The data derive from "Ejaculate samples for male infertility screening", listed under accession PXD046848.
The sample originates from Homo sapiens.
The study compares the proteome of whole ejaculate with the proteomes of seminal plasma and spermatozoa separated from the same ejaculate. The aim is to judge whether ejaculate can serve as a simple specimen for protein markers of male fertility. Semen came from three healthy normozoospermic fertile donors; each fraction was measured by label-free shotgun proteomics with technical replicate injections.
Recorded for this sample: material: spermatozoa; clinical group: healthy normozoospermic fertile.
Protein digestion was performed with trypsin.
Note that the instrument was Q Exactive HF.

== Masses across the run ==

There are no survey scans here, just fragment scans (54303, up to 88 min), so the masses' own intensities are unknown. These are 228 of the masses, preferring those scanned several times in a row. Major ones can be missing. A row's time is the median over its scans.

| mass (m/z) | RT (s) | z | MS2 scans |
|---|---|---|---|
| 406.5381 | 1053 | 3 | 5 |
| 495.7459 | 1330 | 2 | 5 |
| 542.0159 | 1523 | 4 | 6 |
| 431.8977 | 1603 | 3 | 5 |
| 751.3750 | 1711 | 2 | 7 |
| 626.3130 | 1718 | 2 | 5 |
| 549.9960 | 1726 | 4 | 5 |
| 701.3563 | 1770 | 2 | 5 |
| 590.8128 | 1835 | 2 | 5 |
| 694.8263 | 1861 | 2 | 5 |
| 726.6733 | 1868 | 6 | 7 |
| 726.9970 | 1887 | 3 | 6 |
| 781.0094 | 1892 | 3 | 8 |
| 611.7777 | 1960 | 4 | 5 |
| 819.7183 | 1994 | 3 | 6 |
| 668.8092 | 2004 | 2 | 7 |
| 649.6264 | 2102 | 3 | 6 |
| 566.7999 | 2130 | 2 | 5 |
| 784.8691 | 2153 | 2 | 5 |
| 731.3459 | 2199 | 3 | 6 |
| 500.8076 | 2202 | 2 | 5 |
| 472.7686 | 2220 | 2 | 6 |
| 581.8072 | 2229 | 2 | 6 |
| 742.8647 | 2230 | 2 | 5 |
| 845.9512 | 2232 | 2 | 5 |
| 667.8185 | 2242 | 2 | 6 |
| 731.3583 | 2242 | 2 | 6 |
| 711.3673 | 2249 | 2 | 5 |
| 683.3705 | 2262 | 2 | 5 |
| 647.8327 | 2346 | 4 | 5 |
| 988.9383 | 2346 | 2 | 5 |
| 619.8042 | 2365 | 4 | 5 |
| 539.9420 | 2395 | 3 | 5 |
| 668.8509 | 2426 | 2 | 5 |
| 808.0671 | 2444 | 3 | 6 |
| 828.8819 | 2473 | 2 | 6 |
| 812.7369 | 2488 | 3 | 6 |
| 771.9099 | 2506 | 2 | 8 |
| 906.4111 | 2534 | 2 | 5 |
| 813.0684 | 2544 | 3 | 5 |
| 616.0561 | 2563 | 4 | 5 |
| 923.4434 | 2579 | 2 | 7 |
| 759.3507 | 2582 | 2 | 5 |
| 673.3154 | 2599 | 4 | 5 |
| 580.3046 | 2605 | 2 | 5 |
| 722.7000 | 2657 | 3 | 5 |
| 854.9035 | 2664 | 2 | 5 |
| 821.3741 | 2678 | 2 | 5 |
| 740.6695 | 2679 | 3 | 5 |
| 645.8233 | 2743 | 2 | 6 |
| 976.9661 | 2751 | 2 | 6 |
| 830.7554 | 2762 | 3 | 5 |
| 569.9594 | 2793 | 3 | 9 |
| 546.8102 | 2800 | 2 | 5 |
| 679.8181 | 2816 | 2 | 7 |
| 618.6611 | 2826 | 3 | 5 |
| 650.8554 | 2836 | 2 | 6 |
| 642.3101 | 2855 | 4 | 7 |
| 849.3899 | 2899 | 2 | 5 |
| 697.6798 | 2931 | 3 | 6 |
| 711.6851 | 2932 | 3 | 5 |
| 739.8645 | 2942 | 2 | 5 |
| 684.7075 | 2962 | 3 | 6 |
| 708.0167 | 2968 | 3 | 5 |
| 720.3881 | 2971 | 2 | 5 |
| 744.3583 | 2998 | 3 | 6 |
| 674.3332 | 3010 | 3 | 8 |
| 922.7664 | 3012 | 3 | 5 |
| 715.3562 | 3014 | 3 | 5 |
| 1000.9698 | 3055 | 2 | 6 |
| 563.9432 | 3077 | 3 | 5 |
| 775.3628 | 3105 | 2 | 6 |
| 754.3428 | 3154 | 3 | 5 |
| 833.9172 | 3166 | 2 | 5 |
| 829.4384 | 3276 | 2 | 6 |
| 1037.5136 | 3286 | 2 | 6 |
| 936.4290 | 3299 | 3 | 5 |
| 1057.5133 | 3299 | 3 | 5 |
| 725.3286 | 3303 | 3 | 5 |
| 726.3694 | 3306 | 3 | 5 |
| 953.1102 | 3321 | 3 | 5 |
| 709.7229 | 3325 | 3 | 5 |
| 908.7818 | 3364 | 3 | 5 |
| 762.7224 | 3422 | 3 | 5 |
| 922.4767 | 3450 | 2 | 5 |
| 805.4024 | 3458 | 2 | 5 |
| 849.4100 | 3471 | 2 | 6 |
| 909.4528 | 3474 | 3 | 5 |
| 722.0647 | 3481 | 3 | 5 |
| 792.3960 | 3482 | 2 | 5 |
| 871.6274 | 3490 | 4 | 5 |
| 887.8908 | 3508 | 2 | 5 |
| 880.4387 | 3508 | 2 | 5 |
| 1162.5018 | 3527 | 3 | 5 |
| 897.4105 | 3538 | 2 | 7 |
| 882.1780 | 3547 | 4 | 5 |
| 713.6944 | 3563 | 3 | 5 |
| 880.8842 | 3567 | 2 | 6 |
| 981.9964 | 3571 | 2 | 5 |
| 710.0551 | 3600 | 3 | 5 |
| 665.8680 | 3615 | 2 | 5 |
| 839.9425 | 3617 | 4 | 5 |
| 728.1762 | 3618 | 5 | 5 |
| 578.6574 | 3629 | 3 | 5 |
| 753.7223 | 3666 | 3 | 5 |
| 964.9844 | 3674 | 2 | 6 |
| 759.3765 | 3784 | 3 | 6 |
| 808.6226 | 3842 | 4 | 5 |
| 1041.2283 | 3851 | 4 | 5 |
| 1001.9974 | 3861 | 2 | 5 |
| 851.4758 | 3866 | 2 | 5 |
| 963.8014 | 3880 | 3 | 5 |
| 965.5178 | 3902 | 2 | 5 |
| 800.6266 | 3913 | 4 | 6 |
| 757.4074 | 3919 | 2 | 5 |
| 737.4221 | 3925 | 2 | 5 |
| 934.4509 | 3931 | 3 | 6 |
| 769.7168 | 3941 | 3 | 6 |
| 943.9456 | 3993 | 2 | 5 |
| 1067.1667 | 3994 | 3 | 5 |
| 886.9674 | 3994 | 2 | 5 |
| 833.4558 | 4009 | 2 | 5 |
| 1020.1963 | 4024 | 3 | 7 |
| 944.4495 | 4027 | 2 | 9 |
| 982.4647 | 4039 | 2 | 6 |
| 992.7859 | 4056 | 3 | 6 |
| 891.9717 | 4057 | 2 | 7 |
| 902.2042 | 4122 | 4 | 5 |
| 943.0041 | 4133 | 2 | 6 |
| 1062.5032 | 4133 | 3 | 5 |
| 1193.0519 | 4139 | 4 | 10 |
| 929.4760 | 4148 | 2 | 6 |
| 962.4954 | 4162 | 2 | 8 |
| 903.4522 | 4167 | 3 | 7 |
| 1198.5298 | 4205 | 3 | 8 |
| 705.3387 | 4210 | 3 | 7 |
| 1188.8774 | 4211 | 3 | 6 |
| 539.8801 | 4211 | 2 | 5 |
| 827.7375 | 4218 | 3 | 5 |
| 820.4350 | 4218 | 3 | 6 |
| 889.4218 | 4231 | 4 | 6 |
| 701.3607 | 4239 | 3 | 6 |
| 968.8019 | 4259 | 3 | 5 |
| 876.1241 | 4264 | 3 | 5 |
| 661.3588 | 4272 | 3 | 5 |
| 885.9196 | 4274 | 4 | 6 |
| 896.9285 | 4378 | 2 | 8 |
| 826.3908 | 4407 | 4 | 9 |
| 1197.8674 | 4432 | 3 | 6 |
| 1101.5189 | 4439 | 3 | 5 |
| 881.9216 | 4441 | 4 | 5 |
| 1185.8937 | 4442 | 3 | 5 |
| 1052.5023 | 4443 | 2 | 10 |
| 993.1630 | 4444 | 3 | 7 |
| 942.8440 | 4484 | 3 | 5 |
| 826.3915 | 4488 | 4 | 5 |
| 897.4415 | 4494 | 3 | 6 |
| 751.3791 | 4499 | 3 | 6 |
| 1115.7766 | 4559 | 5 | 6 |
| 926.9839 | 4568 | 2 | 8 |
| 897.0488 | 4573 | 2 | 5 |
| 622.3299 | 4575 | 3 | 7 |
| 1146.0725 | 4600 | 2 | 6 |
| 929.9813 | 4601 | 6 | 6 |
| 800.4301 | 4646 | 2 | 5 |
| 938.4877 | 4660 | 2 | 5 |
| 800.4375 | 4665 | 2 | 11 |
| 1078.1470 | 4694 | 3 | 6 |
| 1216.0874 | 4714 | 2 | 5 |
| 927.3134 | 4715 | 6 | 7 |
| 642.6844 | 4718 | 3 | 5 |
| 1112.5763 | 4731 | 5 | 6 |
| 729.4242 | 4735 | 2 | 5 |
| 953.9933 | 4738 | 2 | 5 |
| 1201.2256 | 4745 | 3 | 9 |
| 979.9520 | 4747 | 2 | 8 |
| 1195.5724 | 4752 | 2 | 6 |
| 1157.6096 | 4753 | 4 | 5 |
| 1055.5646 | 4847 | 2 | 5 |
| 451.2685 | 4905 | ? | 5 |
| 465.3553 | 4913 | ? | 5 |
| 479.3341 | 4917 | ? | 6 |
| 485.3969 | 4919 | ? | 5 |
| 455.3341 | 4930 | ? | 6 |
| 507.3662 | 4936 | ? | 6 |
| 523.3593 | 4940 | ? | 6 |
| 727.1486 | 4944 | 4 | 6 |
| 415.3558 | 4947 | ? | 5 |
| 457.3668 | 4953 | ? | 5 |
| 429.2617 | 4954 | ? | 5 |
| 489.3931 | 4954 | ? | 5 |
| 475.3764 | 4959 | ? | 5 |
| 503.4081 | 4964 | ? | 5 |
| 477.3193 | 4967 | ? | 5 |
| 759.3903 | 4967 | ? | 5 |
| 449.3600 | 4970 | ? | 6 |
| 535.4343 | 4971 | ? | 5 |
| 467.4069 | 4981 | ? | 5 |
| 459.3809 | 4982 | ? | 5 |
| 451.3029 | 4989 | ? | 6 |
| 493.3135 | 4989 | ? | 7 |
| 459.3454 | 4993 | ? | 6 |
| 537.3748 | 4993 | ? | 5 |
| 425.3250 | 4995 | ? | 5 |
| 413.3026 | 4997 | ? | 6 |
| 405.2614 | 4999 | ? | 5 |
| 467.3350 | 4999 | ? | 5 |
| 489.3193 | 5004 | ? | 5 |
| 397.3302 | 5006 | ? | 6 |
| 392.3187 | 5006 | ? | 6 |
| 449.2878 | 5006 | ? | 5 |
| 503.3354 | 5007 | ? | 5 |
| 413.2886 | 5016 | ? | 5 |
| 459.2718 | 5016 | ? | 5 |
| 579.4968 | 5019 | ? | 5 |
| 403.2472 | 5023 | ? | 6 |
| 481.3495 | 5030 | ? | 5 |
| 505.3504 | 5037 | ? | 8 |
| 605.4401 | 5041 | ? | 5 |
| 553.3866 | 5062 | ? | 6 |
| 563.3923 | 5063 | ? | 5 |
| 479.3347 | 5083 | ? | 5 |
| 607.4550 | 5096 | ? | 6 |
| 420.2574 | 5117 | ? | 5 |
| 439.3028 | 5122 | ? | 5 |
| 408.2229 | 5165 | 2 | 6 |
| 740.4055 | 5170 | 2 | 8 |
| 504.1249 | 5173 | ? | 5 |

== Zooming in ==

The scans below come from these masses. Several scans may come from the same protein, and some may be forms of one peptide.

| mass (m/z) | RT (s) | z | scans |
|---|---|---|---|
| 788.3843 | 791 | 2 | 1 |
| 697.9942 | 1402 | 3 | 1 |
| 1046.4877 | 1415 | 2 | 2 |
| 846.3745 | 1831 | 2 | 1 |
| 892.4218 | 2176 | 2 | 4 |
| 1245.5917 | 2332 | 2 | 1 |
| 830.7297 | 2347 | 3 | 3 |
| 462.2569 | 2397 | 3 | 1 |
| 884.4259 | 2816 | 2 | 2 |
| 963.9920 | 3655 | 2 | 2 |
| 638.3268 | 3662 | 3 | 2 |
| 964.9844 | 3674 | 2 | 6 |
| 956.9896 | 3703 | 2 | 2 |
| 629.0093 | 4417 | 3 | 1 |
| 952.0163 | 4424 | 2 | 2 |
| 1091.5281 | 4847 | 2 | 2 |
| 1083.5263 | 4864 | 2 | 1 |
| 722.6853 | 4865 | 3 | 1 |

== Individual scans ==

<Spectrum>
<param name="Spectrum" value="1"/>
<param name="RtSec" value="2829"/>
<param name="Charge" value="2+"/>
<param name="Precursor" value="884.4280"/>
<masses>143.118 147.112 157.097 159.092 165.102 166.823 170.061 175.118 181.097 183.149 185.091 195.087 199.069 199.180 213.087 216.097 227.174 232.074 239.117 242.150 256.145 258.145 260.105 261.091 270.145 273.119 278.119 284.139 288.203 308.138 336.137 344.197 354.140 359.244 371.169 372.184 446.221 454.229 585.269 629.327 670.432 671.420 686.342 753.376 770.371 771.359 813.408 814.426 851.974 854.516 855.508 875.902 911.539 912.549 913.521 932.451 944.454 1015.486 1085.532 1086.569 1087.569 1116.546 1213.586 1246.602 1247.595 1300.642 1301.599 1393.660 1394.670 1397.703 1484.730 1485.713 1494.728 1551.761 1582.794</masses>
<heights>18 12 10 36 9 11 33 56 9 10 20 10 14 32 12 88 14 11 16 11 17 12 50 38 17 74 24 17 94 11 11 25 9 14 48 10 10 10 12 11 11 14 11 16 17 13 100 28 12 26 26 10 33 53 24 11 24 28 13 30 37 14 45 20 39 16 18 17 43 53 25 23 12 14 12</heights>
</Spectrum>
Likeliest peptide: WPSPSPTAMPSPEDLR (0.90)
Interpreted peaks: imm. W = 159.09 | y(1) = 175.12 | a(2) = 256.15 | internal-PTA = 270.15 | b(2) = 284.14 | y(2) = 288.20 | b(3) = 371.17 | internal-PSPTA = 454.23 | internal-PSPTAM = 585.27 | y(5) = 629.33 | y(7) = 813.41 | precursor-NH3(2+) = 875.90 | y(8) = 944.45 | y(9) = 1015.49 | y(10) = 1116.55 | y(11) = 1213.59 | y(12) = 1300.64 | y(14) = 1484.73

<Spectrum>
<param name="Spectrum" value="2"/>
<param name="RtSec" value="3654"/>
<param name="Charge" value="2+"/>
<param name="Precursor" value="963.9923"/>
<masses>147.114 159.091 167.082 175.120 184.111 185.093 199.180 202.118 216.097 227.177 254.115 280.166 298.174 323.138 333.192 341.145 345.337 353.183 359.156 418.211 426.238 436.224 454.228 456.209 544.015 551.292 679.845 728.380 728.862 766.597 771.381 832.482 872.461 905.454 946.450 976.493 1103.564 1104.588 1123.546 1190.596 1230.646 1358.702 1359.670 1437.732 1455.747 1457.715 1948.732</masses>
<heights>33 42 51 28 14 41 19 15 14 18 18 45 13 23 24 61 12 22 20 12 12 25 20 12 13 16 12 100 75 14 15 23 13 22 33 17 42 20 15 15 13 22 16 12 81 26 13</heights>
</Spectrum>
Likeliest peptide: SSPSLPPASPC[+71.0371]PALAFWK (0.70)
Interpreted peaks: y(1) = 147.11 | imm. W = 159.09 | internal-SP-H2O = 167.08 | internal-SP = 185.09 | b(3)-H2O = 254.12 | internal-PSL-H2O = 280.17 | internal-PSL = 298.17 | y(2) = 333.19 | b(4)-H2O = 341.15 | internal-PPAS = 353.18 | b(4) = 359.16 | b(5)-H2O = 454.23 | y(4) = 551.29 | y(12)(2+) = 679.85 | y(13)(2+) = 728.38 | y(7) = 832.48 | y(9) = 1103.56 | y(10) = 1190.60 | y(12) = 1358.70 | y(13)-H2O = 1437.73 | y(13) = 1455.75

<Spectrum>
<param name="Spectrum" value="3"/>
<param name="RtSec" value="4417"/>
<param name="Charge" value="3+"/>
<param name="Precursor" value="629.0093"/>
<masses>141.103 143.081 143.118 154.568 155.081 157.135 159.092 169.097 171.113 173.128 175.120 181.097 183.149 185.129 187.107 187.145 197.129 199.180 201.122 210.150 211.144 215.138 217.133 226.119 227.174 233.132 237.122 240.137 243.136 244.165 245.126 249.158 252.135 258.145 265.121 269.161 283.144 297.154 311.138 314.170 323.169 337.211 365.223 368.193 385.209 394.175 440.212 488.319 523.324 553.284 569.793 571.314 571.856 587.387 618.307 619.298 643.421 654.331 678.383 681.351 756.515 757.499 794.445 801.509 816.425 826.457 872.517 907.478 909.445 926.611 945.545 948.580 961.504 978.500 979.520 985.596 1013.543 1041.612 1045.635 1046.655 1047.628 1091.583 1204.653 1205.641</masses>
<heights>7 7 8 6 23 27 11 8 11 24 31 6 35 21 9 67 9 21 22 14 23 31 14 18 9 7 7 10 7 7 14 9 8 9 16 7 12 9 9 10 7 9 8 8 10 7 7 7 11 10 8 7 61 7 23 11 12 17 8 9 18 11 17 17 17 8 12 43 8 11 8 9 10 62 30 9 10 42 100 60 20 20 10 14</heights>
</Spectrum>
Likeliest peptide: LAGPAAAELLAAT[-18.0106]VSTGFSR (0.25); or LAGPAAAELLAATVST[-18.0106]GFSR (0.05)
Interpreted peaks (best match): a(2) = 157.14 | y(1) = 175.12 | b(2) = 185.13 | y(2)-NH3 = 245.13 | y(7)-H2O(2+) = 368.19 | y(6) = 654.33 | b(8) = 681.35 | b(9) = 794.45 | y(9) = 907.48 | y(10) = 978.50 | y(11) = 1091.58 | y(12) = 1204.65

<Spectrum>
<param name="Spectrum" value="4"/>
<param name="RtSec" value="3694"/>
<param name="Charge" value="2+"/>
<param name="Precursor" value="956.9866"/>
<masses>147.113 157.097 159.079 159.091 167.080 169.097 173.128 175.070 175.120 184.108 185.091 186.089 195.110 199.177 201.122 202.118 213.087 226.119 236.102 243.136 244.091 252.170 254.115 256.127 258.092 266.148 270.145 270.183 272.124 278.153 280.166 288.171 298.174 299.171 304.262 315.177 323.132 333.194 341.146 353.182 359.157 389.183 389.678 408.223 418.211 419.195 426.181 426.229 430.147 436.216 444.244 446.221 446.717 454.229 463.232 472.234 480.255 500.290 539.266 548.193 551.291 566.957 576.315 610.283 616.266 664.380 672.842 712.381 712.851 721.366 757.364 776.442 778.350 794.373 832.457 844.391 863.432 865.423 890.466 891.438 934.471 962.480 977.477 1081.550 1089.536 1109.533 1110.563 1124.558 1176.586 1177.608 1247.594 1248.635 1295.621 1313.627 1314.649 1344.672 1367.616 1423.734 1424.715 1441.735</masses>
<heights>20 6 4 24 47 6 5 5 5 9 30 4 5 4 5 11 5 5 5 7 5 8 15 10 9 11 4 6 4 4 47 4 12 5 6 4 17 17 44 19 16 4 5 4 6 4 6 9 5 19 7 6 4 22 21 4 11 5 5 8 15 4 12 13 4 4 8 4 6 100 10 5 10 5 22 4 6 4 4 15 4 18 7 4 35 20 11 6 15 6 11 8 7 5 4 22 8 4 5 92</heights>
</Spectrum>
Likeliest peptide: SSPSLPPASPC[+57.0215]PALAFWK (0.99)
Interpreted peaks: y(1) = 147.11 | internal-SP-CO = 157.10 | imm. W = 159.09 | internal-SP-H2O = 167.08 | internal-PA = 169.10 | internal-SL-CO = 173.13 | b(2) = 175.07 | internal-SP = 185.09 | internal-PP = 195.11 | internal-SL = 201.12 | b(3)-H2O = 254.12 | internal-PAS = 256.13 | internal-PC[+57.0215] = 258.09 | internal-PPA = 266.15 | b(3) = 272.12 | internal-PSL-H2O = 280.17 | internal-PSL = 298.17 | y(2) = 333.19 | b(4)-H2O = 341.15 | internal-PPAS = 353.18 | b(4) = 359.16 | internal-PC[+57.0215]PA = 426.18 | a(5) = 444.24 | b(5)-H2O = 454.23 | y(3)-NH3 = 463.23 | b(5) = 472.23 | y(3) = 480.26 | internal-PC[+57.0215]PAL = 539.27 | y(4) = 551.29 | y(5) = 664.38 | y(12)(2+) = 672.84 | y(13)-NH3(2+) = 712.85 | y(13)(2+) = 721.37 | y(7) = 832.46 | y(9) = 1089.54 | y(10) = 1176.59 | y(12) = 1344.67 | y(13)-H2O = 1423.73 | y(13)-NH3 = 1424.72 | y(13) = 1441.74

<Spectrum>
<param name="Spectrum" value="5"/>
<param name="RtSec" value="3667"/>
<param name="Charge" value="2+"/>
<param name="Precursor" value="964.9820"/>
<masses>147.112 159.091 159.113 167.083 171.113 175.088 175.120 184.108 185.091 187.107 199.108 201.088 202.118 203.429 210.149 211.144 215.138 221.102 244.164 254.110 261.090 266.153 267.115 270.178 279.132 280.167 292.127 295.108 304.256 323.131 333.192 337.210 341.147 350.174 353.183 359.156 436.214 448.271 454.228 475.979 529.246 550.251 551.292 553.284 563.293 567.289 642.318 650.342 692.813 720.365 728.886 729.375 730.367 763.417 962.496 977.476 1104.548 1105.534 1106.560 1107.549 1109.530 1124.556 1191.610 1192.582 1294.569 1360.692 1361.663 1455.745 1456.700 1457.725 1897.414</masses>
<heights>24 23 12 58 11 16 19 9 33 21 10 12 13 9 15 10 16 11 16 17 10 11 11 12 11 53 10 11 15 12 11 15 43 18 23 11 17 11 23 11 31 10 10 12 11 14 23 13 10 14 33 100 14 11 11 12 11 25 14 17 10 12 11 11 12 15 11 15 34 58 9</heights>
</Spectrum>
Likeliest peptide: SSPSLPPASPC[+57.0215]PALAFW[+15.9949]K (0.25); or SSPSLPPASP[+15.9949]C[+57.0215]PALAFWK (0.05); or SSPSLPPASPC[+57.0215]P[+15.9949]ALAFWK (0.05)
Interpreted peaks (best match): y(1) = 147.11 | imm. W = 159.09 | b(3)-H2O = 254.11 | b(4)-H2O = 341.15 | internal-PPAS = 353.18 | b(4) = 359.16 | b(5)-H2O = 454.23 | b(6)-H2O = 551.29 | y(9)(2+) = 553.28 | y(4) = 567.29 | y(13)-H2O(2+) = 720.37 | y(13)(2+) = 729.38 | y(9) = 1105.53 | y(10) = 1192.58 | y(12) = 1360.69 | y(13) = 1457.73

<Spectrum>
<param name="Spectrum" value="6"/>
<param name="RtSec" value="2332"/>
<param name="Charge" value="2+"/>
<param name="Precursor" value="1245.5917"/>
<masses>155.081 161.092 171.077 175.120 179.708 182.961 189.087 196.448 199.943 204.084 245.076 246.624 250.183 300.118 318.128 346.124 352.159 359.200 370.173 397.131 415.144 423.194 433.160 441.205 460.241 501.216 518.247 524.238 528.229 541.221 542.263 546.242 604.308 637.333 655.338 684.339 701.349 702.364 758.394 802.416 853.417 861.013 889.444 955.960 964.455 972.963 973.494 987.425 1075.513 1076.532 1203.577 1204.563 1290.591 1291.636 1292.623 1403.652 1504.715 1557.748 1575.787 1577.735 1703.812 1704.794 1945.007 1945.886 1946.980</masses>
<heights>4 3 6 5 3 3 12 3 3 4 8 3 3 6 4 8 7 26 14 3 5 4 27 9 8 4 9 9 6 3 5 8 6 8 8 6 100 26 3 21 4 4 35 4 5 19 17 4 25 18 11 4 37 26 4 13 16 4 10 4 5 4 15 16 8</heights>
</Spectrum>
Likeliest peptide: STEDLPGSQATLSQWSTPGSTPSR (0.99)
Interpreted peaks: internal-PG = 155.08 | a(2) = 161.09 | b(2)-H2O = 171.08 | y(1) = 175.12 | b(2) = 189.09 | internal-ED = 245.08 | b(3)-H2O = 300.12 | b(3) = 318.13 | internal-TED = 346.12 | y(3) = 359.20 | internal-PGSQ = 370.17 | b(4)-H2O = 415.14 | b(4) = 433.16 | a(5) = 518.25 | b(5)-H2O = 528.23 | b(5) = 546.24 | y(6) = 604.31 | y(7)-NH3 = 684.34 | y(7) = 701.35 | y(8) = 802.42 | y(9) = 889.44 | y(19)-NH3(2+) = 964.46 | y(19)(2+) = 972.96 | y(10) = 1075.51 | y(11) = 1203.58 | y(12) = 1290.59 | y(14) = 1504.72 | y(15)-H2O = 1557.75 | y(15) = 1575.79 | y(16) = 1703.81

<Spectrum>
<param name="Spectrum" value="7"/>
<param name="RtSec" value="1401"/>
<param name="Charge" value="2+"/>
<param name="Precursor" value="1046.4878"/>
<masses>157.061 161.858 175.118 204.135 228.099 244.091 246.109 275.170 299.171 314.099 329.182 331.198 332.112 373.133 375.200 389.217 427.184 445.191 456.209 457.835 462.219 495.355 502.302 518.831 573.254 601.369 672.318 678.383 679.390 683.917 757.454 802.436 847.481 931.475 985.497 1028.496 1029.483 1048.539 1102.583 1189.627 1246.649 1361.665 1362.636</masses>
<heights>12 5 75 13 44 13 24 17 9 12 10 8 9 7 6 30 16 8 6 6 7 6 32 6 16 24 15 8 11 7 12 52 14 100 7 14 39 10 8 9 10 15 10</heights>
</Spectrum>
Likeliest peptide: SSAINEEDGSSEEGVVINAGK (0.99)
Interpreted peaks: b(2)-H2O = 157.06 | y(2) = 204.14 | b(3)-H2O = 228.10 | b(3) = 246.11 | y(3) = 275.17 | internal-AIN = 299.17 | y(4) = 389.22 | b(5)-NH3 = 456.21 | y(5) = 502.30 | y(6) = 601.37 | y(14)-H2O(2+) = 672.32 | y(8) = 757.45 | y(11) = 1102.58 | y(12) = 1189.63 | y(13) = 1246.65 | y(14) = 1361.67

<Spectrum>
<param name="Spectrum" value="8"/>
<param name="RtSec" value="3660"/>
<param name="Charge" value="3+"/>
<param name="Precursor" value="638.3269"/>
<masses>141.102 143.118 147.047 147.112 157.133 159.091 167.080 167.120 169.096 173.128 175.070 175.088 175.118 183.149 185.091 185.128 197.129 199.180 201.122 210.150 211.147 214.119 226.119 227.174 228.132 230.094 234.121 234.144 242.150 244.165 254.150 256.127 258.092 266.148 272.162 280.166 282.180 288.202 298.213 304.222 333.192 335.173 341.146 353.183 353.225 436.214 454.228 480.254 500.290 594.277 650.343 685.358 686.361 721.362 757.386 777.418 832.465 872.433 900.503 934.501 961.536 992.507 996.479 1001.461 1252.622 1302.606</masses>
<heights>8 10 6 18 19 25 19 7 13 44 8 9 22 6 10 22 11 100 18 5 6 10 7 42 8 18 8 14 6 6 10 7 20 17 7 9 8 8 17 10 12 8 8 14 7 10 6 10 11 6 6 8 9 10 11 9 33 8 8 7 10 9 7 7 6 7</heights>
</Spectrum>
The same neutral mass as scan 4, at another charge. Shared peaks include scan 4's b(2), y(1), y(2), y(3), y(7) and y(13)(2+).
Likeliest peptide: SSPSLPPASPC[+57.0215]PALAFWK (0.90)
Interpreted peaks: y(1) = 147.11 | imm. W = 159.09 | b(2) = 175.07 | y(2) = 333.19 | b(4)-H2O = 341.15 | b(5)-H2O = 454.23 | y(3) = 480.25 | y(13)(2+) = 721.36 | y(7) = 832.47 | y(8) = 992.51

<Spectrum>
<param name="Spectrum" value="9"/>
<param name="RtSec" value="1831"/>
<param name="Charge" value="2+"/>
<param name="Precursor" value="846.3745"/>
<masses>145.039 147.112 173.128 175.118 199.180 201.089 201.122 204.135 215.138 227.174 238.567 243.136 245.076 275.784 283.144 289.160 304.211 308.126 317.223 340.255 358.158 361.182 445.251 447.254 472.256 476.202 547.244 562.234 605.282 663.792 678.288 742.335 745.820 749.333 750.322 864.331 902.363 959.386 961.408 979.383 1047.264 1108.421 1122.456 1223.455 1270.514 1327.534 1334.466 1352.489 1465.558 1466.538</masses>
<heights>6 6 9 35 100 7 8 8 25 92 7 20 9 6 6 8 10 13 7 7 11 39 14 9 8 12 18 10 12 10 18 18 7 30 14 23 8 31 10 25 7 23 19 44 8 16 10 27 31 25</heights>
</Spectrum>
Likeliest peptide: IILEDEN[+0.9840]DAMADADR (0.95)
Interpreted peaks: y(1) = 175.12 | a(2) = 199.18 | b(2) = 227.17 | internal-ED = 245.08 | b(3) = 340.26 | internal-LED = 358.16 | y(3) = 361.18 | y(4) = 476.20 | y(5) = 547.24 | y(6) = 678.29 | y(7) = 749.33 | y(9) = 979.38 | y(10) = 1108.42 | y(11) = 1223.46 | y(12)-H2O = 1334.47 | y(12) = 1352.49 | y(13) = 1465.56

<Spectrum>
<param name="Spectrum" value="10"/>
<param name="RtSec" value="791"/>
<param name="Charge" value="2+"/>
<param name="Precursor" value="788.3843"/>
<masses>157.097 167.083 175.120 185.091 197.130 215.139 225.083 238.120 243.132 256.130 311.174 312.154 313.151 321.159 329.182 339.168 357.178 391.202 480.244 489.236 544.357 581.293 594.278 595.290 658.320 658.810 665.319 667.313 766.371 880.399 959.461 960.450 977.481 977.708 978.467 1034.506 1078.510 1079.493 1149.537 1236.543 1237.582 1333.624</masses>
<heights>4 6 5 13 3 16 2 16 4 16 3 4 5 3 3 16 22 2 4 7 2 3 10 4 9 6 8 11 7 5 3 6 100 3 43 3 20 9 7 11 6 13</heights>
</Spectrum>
Likeliest peptide: ELPSATPNTAGSSSTR (0.99)
Interpreted peaks: internal-PS-CO = 157.10 | y(1) = 175.12 | internal-PS = 185.09 | a(2) = 215.14 | b(2) = 243.13 | internal-PSA = 256.13 | internal-TPN = 313.15 | internal-PSAT = 357.18 | b(5)-H2O = 480.24 | y(10)(2+) = 489.24 | b(6)-H2O = 581.29 | y(6) = 594.28 | y(14)-H2O(2+) = 658.32 | y(14)-NH3(2+) = 658.81 | y(7) = 665.32 | y(14)(2+) = 667.31 | y(8) = 766.37 | y(9) = 880.40 | y(10)-H2O = 959.46 | y(10)-NH3 = 960.45 | y(10) = 977.48 | y(11) = 1078.51 | y(12) = 1149.54 | y(14) = 1333.62

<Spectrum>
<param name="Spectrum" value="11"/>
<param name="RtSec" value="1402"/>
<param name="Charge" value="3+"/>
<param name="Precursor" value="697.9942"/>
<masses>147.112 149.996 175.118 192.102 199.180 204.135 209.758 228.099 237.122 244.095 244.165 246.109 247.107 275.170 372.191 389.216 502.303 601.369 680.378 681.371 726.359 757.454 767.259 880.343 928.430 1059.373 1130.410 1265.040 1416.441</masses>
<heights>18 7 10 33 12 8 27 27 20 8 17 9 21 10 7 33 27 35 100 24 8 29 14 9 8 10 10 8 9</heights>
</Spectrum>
Same neutral mass as scan 7, at another charge and at about the same time. The peaks in common include that scan's b(3), y(2), y(3), y(4), y(5), y(6) and y(8).
Likeliest peptide: SSAINEEDGSSEEGVVINAGK (0.90)
Interpreted peaks: y(1) = 147.11 | y(2) = 204.14 | b(3)-H2O = 228.10 | b(3) = 246.11 | y(3) = 275.17 | y(4)-NH3 = 372.19 | y(4) = 389.22 | y(5) = 502.30 | y(6) = 601.37 | y(8) = 757.45

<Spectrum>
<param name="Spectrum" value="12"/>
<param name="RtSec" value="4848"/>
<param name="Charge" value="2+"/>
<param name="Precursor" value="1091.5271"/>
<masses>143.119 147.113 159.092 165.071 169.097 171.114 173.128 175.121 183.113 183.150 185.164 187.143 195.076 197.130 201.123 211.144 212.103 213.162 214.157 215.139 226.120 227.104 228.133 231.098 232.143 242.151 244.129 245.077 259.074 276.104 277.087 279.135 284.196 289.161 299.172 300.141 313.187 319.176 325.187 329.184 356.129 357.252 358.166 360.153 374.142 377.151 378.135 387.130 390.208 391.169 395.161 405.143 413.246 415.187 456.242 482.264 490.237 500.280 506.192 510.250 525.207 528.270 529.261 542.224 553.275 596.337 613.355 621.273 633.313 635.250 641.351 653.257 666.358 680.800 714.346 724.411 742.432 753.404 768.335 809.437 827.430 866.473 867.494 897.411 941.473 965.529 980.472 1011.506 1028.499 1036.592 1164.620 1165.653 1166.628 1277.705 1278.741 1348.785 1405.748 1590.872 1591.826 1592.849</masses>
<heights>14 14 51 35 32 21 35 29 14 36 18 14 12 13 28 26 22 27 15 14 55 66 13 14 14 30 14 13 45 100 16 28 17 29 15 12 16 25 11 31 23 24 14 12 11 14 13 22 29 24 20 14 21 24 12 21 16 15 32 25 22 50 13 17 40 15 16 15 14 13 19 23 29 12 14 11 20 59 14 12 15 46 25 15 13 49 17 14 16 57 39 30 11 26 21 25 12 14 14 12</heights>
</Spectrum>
Likeliest peptide: IGLEDIWNSLSSVFTEM[+15.9949]QP (0.99)
Interpreted peaks: a(2) = 143.12 | imm. W = 159.09 | b(2) = 171.11 | y(2)-H2O = 226.12 | y(2)-NH3 = 227.10 | y(2) = 244.13 | b(3) = 284.20 | y(3)-NH3 = 374.14 | y(3) = 391.17 | b(4) = 413.25 | b(5)-H2O = 510.25 | b(5) = 528.27 | a(6) = 613.36 | b(6) = 641.35 | y(6) = 768.34 | b(7) = 827.43 | b(8) = 941.47 | b(9) = 1028.50

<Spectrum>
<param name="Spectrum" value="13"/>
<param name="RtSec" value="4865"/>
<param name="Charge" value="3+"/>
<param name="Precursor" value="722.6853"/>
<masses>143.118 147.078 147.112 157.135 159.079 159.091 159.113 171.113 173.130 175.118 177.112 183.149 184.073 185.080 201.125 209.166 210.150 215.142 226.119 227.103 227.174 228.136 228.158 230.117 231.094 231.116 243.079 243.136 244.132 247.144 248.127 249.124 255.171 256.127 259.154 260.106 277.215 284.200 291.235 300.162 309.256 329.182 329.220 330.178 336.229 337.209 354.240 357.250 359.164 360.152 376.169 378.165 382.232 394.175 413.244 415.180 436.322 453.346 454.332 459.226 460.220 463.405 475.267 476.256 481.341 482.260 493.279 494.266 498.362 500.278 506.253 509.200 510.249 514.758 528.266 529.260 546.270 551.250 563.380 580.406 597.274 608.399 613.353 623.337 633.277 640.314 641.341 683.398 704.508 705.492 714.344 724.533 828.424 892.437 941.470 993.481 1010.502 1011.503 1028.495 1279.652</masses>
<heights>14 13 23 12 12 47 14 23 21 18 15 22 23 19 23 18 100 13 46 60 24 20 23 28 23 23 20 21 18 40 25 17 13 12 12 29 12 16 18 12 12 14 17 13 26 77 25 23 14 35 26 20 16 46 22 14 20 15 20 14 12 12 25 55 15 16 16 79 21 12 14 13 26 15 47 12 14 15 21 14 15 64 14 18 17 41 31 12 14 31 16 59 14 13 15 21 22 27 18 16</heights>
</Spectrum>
Compared with scan 12, this peptide measures about 16.01 Da lighter. Shared peaks include that scan's b(2), b(3), b(4), b(5), b(6), b(8), b(9) and y(2).
Likeliest peptide: IGLEDIWNSLSSVFTEMQP (0.90)
Interpreted peaks: a(2) = 143.12 | imm. W = 159.09 | b(2) = 171.11 | y(2)-H2O = 226.12 | y(2)-NH3 = 227.10 | y(2) = 244.13 | b(3) = 284.20 | b(4) = 413.24 | b(5)-H2O = 510.25 | b(5) = 528.27 | a(6) = 613.35 | b(6)-H2O = 623.34 | b(6) = 641.34 | b(8) = 941.47 | b(9)-H2O = 1010.50 | b(9)-H2O isotope = 1011.50 | b(9) = 1028.50

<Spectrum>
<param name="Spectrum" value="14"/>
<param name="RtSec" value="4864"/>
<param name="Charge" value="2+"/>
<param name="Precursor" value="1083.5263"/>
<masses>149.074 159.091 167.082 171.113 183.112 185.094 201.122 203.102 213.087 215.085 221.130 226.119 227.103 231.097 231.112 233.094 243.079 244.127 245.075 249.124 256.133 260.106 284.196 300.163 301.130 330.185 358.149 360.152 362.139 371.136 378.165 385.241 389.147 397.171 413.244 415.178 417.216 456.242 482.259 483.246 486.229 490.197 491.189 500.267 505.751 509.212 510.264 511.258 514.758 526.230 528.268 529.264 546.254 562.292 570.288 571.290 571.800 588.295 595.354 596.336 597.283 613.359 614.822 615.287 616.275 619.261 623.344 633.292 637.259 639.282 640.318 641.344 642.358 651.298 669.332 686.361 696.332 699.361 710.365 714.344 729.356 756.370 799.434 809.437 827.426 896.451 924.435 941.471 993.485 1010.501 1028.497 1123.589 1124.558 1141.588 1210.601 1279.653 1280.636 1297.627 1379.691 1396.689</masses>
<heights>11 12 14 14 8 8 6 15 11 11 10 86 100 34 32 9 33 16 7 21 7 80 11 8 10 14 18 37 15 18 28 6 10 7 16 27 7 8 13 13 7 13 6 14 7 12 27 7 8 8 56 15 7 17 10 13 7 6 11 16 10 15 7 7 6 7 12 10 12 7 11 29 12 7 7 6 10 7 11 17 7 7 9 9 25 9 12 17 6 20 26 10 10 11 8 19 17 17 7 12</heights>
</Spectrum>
The same neutral mass as scan 13, in a different charge state and at about the same time. Shared peaks include scan 13's b(2), b(3), b(4), b(5), b(6), b(8), b(9) and y(2).
Likeliest peptide: IGLEDIWNSLSSVFTEMQP (0.99)
Interpreted peaks: imm. W = 159.09 | b(2) = 171.11 | y(2)-H2O = 226.12 | y(2)-NH3 = 227.10 | y(2) = 244.13 | b(3) = 284.20 | y(3)-NH3 = 358.15 | internal-FTE-H2O = 360.15 | internal-TEM = 362.14 | internal-EMQ-H2O = 371.14 | internal-FTE = 378.17 | a(4) = 385.24 | internal-EMQ = 389.15 | b(4) = 413.24 | internal-GLED = 415.18 | internal-TEMQ = 490.20 | a(5) = 500.27 | b(5)-H2O = 510.26 | b(5) = 528.27 | b(6)-H2O = 623.34 | b(6) = 641.34 | a(7) = 799.43 | b(7) = 827.43 | b(8)-NH3 = 924.44 | b(8) = 941.47 | b(9)-H2O = 1010.50 | b(9) = 1028.50 | b(10)-H2O = 1123.59 | b(10)-NH3 = 1124.56 | b(10) = 1141.59 | b(11)-H2O = 1210.60 | b(12)-H2O = 1297.63 | b(13)-H2O = 1396.69

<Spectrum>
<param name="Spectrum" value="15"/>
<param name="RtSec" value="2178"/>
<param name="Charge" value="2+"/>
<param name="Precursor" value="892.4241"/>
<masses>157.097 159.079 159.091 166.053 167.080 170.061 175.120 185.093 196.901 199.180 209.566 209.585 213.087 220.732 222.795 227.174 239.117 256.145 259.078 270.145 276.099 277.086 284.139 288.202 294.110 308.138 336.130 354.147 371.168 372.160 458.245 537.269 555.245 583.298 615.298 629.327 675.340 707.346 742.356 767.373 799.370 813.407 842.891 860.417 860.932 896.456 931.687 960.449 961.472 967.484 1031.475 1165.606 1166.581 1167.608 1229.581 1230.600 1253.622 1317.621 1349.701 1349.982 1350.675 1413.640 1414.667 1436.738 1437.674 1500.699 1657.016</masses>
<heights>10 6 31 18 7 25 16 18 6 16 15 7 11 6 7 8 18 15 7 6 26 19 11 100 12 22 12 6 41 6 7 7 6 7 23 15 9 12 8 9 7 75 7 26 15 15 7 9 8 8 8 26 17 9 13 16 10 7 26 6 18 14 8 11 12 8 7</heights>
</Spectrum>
Relative to scan 1, the neutral mass is about 15.99 Da heavier. Shared peaks include that scan's b(2), b(3), y(1), y(2), y(5) and y(7). Shifted by that mass: that scan's y(8) to 960.45, y(9) to 1031.48, y(11) to 1229.58, y(14) to 1500.70.
Likeliest peptide: WPSPSPTAM[+15.9949]PSPEDLR (0.99)
Interpreted peaks: imm. W = 159.09 | y(1) = 175.12 | a(2) = 256.15 | internal-PTA = 270.15 | b(2) = 284.14 | y(2) = 288.20 | b(3) = 371.17 | y(11)-CH4SO(2+) = 583.30 | y(11)(2+) = 615.30 | y(5) = 629.33 | y(13)-CH4SO(2+) = 675.34 | y(13)(2+) = 707.35 | y(15)(2+) = 799.37 | y(7) = 813.41 | precursor-CH4SO(2+) = 860.42 | y(8) = 960.45 | y(9)-CH4SO = 967.48 | y(9) = 1031.48 | y(11) = 1229.58 | y(14) = 1500.70

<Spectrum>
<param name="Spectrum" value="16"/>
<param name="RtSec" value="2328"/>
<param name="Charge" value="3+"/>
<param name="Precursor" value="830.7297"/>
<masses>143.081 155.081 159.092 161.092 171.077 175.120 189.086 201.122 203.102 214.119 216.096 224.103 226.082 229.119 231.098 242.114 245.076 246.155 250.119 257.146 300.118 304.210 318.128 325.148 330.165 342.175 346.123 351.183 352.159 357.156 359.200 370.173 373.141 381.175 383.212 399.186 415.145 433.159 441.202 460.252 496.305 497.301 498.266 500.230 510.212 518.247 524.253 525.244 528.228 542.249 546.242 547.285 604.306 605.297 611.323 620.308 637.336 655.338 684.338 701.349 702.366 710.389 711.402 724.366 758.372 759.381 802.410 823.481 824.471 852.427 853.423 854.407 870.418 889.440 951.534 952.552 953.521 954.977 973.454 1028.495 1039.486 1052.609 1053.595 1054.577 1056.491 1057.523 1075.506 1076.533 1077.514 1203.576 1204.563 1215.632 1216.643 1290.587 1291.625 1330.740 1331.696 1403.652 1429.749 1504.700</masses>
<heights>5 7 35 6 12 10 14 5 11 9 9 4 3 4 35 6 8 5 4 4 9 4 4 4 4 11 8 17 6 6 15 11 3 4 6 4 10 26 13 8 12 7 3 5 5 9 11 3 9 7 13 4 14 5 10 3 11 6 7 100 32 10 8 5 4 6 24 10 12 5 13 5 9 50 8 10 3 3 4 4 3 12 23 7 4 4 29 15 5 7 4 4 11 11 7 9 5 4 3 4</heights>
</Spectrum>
The same neutral mass as scan 6, in a different charge state and at about the same time. Recurring here: that scan's y(3), y(6), y(7), y(8), y(9), y(10), y(11) and y(12).
Likeliest peptide: STEDLPGSQATLSQWSTPGSTPSR (0.99)
Interpreted peaks: internal-PG = 155.08 | imm. W = 159.09 | a(2) = 161.09 | b(2)-H2O = 171.08 | y(1) = 175.12 | b(2) = 189.09 | internal-LS = 201.12 | internal-SQ = 216.10 | internal-PGS-H2O = 224.10 | internal-DL = 229.12 | internal-PGS = 242.11 | internal-ED = 245.08 | b(3)-H2O = 300.12 | b(3) = 318.13 | y(3)-NH3 = 342.18 | internal-TED = 346.12 | y(7)(2+) = 351.18 | y(3) = 359.20 | internal-PGSQ = 370.17 | b(4)-H2O = 415.15 | b(4) = 433.16 | y(4) = 460.25 | a(5) = 518.25 | b(5)-H2O = 528.23 | b(5) = 546.24 | y(5) = 547.29 | y(6) = 604.31 | y(7)-NH3 = 684.34 | y(7) = 701.35 | y(8) = 802.41 | y(16)(2+) = 852.43 | y(9) = 889.44 | y(10)-H2O = 1057.52 | y(10) = 1075.51 | y(11) = 1203.58 | y(12) = 1290.59
Another precursor seems to contribute: TEVNYTQLVDLHAR, 2+, precursor 829.93. Ions: b(2) = 231.10 | y(2) = 246.16 | b(3) = 330.17 | y(5) = 611.32 | y(7) = 823.48 | y(8) = 951.53

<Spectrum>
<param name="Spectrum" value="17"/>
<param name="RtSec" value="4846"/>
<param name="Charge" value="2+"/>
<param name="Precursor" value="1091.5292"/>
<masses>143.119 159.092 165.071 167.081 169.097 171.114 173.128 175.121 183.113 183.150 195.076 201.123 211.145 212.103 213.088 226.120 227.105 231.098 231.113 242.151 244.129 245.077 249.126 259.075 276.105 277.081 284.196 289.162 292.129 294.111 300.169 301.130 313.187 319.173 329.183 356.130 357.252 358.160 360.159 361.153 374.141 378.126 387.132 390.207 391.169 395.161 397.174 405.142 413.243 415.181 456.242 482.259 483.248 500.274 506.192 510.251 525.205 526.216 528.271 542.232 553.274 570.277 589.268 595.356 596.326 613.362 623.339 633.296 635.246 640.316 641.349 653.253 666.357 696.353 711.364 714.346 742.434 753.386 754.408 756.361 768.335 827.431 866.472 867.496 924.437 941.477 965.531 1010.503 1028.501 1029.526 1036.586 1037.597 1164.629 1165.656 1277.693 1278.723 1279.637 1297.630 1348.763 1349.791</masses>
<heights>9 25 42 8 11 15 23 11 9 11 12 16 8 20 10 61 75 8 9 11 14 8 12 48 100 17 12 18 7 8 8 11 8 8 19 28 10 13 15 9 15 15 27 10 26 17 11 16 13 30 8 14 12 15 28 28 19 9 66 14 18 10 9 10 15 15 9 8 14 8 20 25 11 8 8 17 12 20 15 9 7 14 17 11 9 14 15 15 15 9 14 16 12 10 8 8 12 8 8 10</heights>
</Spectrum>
The same precursor as scan 12 and at about the same time. Shared peaks include that scan's b(5), b(6), b(7), b(8), b(9), y(2), y(3) and y(6).
Likeliest peptide: IGLEDIWNSLSSVFTEM[+15.9949]QP (0.99)
Interpreted peaks: a(2) = 143.12 | imm. W = 159.09 | b(2) = 171.11 | y(2)-H2O = 226.12 | y(2)-NH3 = 227.11 | y(2) = 244.13 | b(3) = 284.20 | internal-LED = 358.16 | y(3)-NH3 = 374.14 | y(3) = 391.17 | b(4) = 413.24 | internal-GLED = 415.18 | a(5) = 500.27 | internal-TEM[+15.9949]Q = 506.19 | b(5)-H2O = 510.25 | internal-FTEM[+15.9949] = 525.21 | b(5) = 528.27 | a(6) = 613.36 | b(6)-H2O = 623.34 | b(6) = 641.35 | y(6) = 768.34 | b(7) = 827.43 | b(8)-NH3 = 924.44 | b(8) = 941.48 | b(9)-H2O = 1010.50 | b(9) = 1028.50 | b(12)-H2O = 1297.63

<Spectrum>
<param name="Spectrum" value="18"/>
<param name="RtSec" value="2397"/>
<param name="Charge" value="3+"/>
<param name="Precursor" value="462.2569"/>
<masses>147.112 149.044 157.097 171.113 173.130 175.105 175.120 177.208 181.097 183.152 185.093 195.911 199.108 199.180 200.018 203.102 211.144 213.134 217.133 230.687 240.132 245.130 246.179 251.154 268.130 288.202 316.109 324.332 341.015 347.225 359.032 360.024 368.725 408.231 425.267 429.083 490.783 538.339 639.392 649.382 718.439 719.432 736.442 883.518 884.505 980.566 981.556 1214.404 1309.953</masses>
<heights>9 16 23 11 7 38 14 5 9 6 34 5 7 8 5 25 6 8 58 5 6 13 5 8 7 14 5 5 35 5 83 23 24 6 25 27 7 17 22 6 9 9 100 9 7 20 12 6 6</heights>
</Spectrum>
Likeliest peptide: TTTTPFPTIHLR (0.99)
Interpreted peaks: internal-TP-CO = 171.11 | a(2) = 175.11 | y(1) = 175.12 | internal-TP-H2O = 181.10 | b(2)-H2O = 185.09 | internal-TP = 199.11 | b(2) = 203.10 | y(3)(2+) = 213.13 | internal-PF-CO = 217.13 | internal-PF = 245.13 | y(2) = 288.20 | y(6)(2+) = 368.73 | y(3)-NH3 = 408.23 | y(3) = 425.27 | y(8)(2+) = 490.78 | y(4) = 538.34 | y(5) = 639.39 | y(6)-H2O = 718.44 | y(6) = 736.44 | y(7) = 883.52 | y(8) = 980.57

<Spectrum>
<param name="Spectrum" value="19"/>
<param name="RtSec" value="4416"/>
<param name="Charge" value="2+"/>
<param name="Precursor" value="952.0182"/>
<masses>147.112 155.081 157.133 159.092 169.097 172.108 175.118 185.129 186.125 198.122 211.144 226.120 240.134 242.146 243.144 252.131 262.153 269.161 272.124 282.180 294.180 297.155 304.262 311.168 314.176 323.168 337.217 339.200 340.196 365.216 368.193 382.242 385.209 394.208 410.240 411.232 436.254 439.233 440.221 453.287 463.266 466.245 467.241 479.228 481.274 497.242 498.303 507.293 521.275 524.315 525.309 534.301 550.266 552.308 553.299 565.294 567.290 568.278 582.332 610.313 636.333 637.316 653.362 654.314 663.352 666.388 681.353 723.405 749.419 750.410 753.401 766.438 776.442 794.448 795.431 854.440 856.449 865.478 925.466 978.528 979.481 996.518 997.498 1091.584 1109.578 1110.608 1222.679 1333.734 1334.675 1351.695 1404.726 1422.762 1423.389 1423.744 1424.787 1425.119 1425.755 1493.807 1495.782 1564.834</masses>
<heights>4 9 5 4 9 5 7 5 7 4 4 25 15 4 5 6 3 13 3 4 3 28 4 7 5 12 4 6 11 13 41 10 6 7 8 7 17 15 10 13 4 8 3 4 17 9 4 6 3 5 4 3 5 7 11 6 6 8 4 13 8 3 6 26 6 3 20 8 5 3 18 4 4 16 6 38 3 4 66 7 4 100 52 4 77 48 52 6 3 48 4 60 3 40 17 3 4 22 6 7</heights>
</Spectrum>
Likeliest peptide: LAGPAAAELLAATVSTGFSR (0.99)
Interpreted peaks: internal-GP = 155.08 | a(2) = 157.13 | internal-PA = 169.10 | y(1) = 175.12 | b(2) = 185.13 | internal-AGP = 226.12 | internal-PAA = 240.13 | b(3) = 242.15 | y(2) = 262.15 | internal-AAE = 272.12 | internal-AGPA = 297.16 | b(4) = 339.20 | a(5) = 382.24 | internal-AAEL = 385.21 | b(5) = 410.24 | b(6)-H2O = 463.27 | y(4) = 466.25 | b(6) = 481.27 | a(7) = 524.32 | b(7)-H2O = 534.30 | y(5)-NH3 = 550.27 | b(7) = 552.31 | internal-PAAAEL = 553.30 | y(5) = 567.29 | a(8) = 653.36 | y(6) = 654.31 | b(8)-H2O = 663.35 | b(8) = 681.35 | y(7) = 753.40 | b(9)-H2O = 776.44 | b(9) = 794.45 | y(8) = 854.44 | y(9) = 925.47 | y(10)-NH3 = 979.48 | y(10) = 996.52 | y(11)-H2O = 1091.58 | y(11) = 1109.58 | y(12) = 1222.68 | y(13)-H2O = 1333.73 | y(13)-NH3 = 1334.68 | y(13) = 1351.70 | y(14)-H2O = 1404.73 | y(14) = 1422.76 | y(15) = 1493.81 | y(16) = 1564.83

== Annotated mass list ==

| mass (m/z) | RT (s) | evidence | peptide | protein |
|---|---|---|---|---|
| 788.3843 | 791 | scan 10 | ELPSATPNTAGSSSTR | MENT |
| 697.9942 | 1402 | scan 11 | SSAINEEDGSSEEGVVINAGK | MENT |
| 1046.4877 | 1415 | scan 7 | SSAINEEDGSSEEGVVINAGK | MENT |
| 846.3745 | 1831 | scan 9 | IILEDEN[+0.9840]DAMADADR | MENT |
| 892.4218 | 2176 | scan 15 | WPSPSPTAM[+15.9949]PSPEDLR | MENT |
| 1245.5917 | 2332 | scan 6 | STEDLPGSQATLSQWSTPGSTPSR | MENT |
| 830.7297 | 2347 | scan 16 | STEDLPGSQATLSQWSTPGSTPSR | MENT |
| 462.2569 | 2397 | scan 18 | TTTTPFPTIHLR | MENT |
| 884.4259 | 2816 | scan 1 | WPSPSPTAMPSPEDLR | MENT |
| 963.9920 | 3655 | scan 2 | SSPSLPPASPC[+71.0371]PALAFWK (uncertain) | MENT, if the peptide is right |
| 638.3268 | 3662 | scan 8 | SSPSLPPASPC[+57.0215]PALAFWK | MENT |
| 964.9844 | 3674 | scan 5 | SSPSLPPASPC[+57.0215]PALAFW[+15.9949]K (only a guess) | MENT, if the peptide is right |
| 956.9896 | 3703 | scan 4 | SSPSLPPASPC[+57.0215]PALAFWK | MENT |
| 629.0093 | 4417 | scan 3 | LAGPAAAELLAAT[-18.0106]VSTGFSR (only a guess) | MENT, if the peptide is right |
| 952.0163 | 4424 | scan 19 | LAGPAAAELLAATVSTGFSR | MENT |
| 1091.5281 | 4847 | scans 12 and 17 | IGLEDIWNSLSSVFTEM[+15.9949]QP | MENT |
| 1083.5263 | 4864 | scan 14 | IGLEDIWNSLSSVFTEMQP | MENT |
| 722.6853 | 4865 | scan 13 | IGLEDIWNSLSSVFTEMQP | MENT |

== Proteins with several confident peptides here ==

- Scans 1, 4, 6, 7, 8, 9, 10, 11, 12, 13, 14, 15, 16, 17, 18 and 19: 9 peptides of Protein MENT (MENT, Q9BUN1). These scans cover residues 62-117, 123-138, 161-200, 284-313 and 317-335 of its 341 residues. Scans 2, 3 and 5 may belong here too.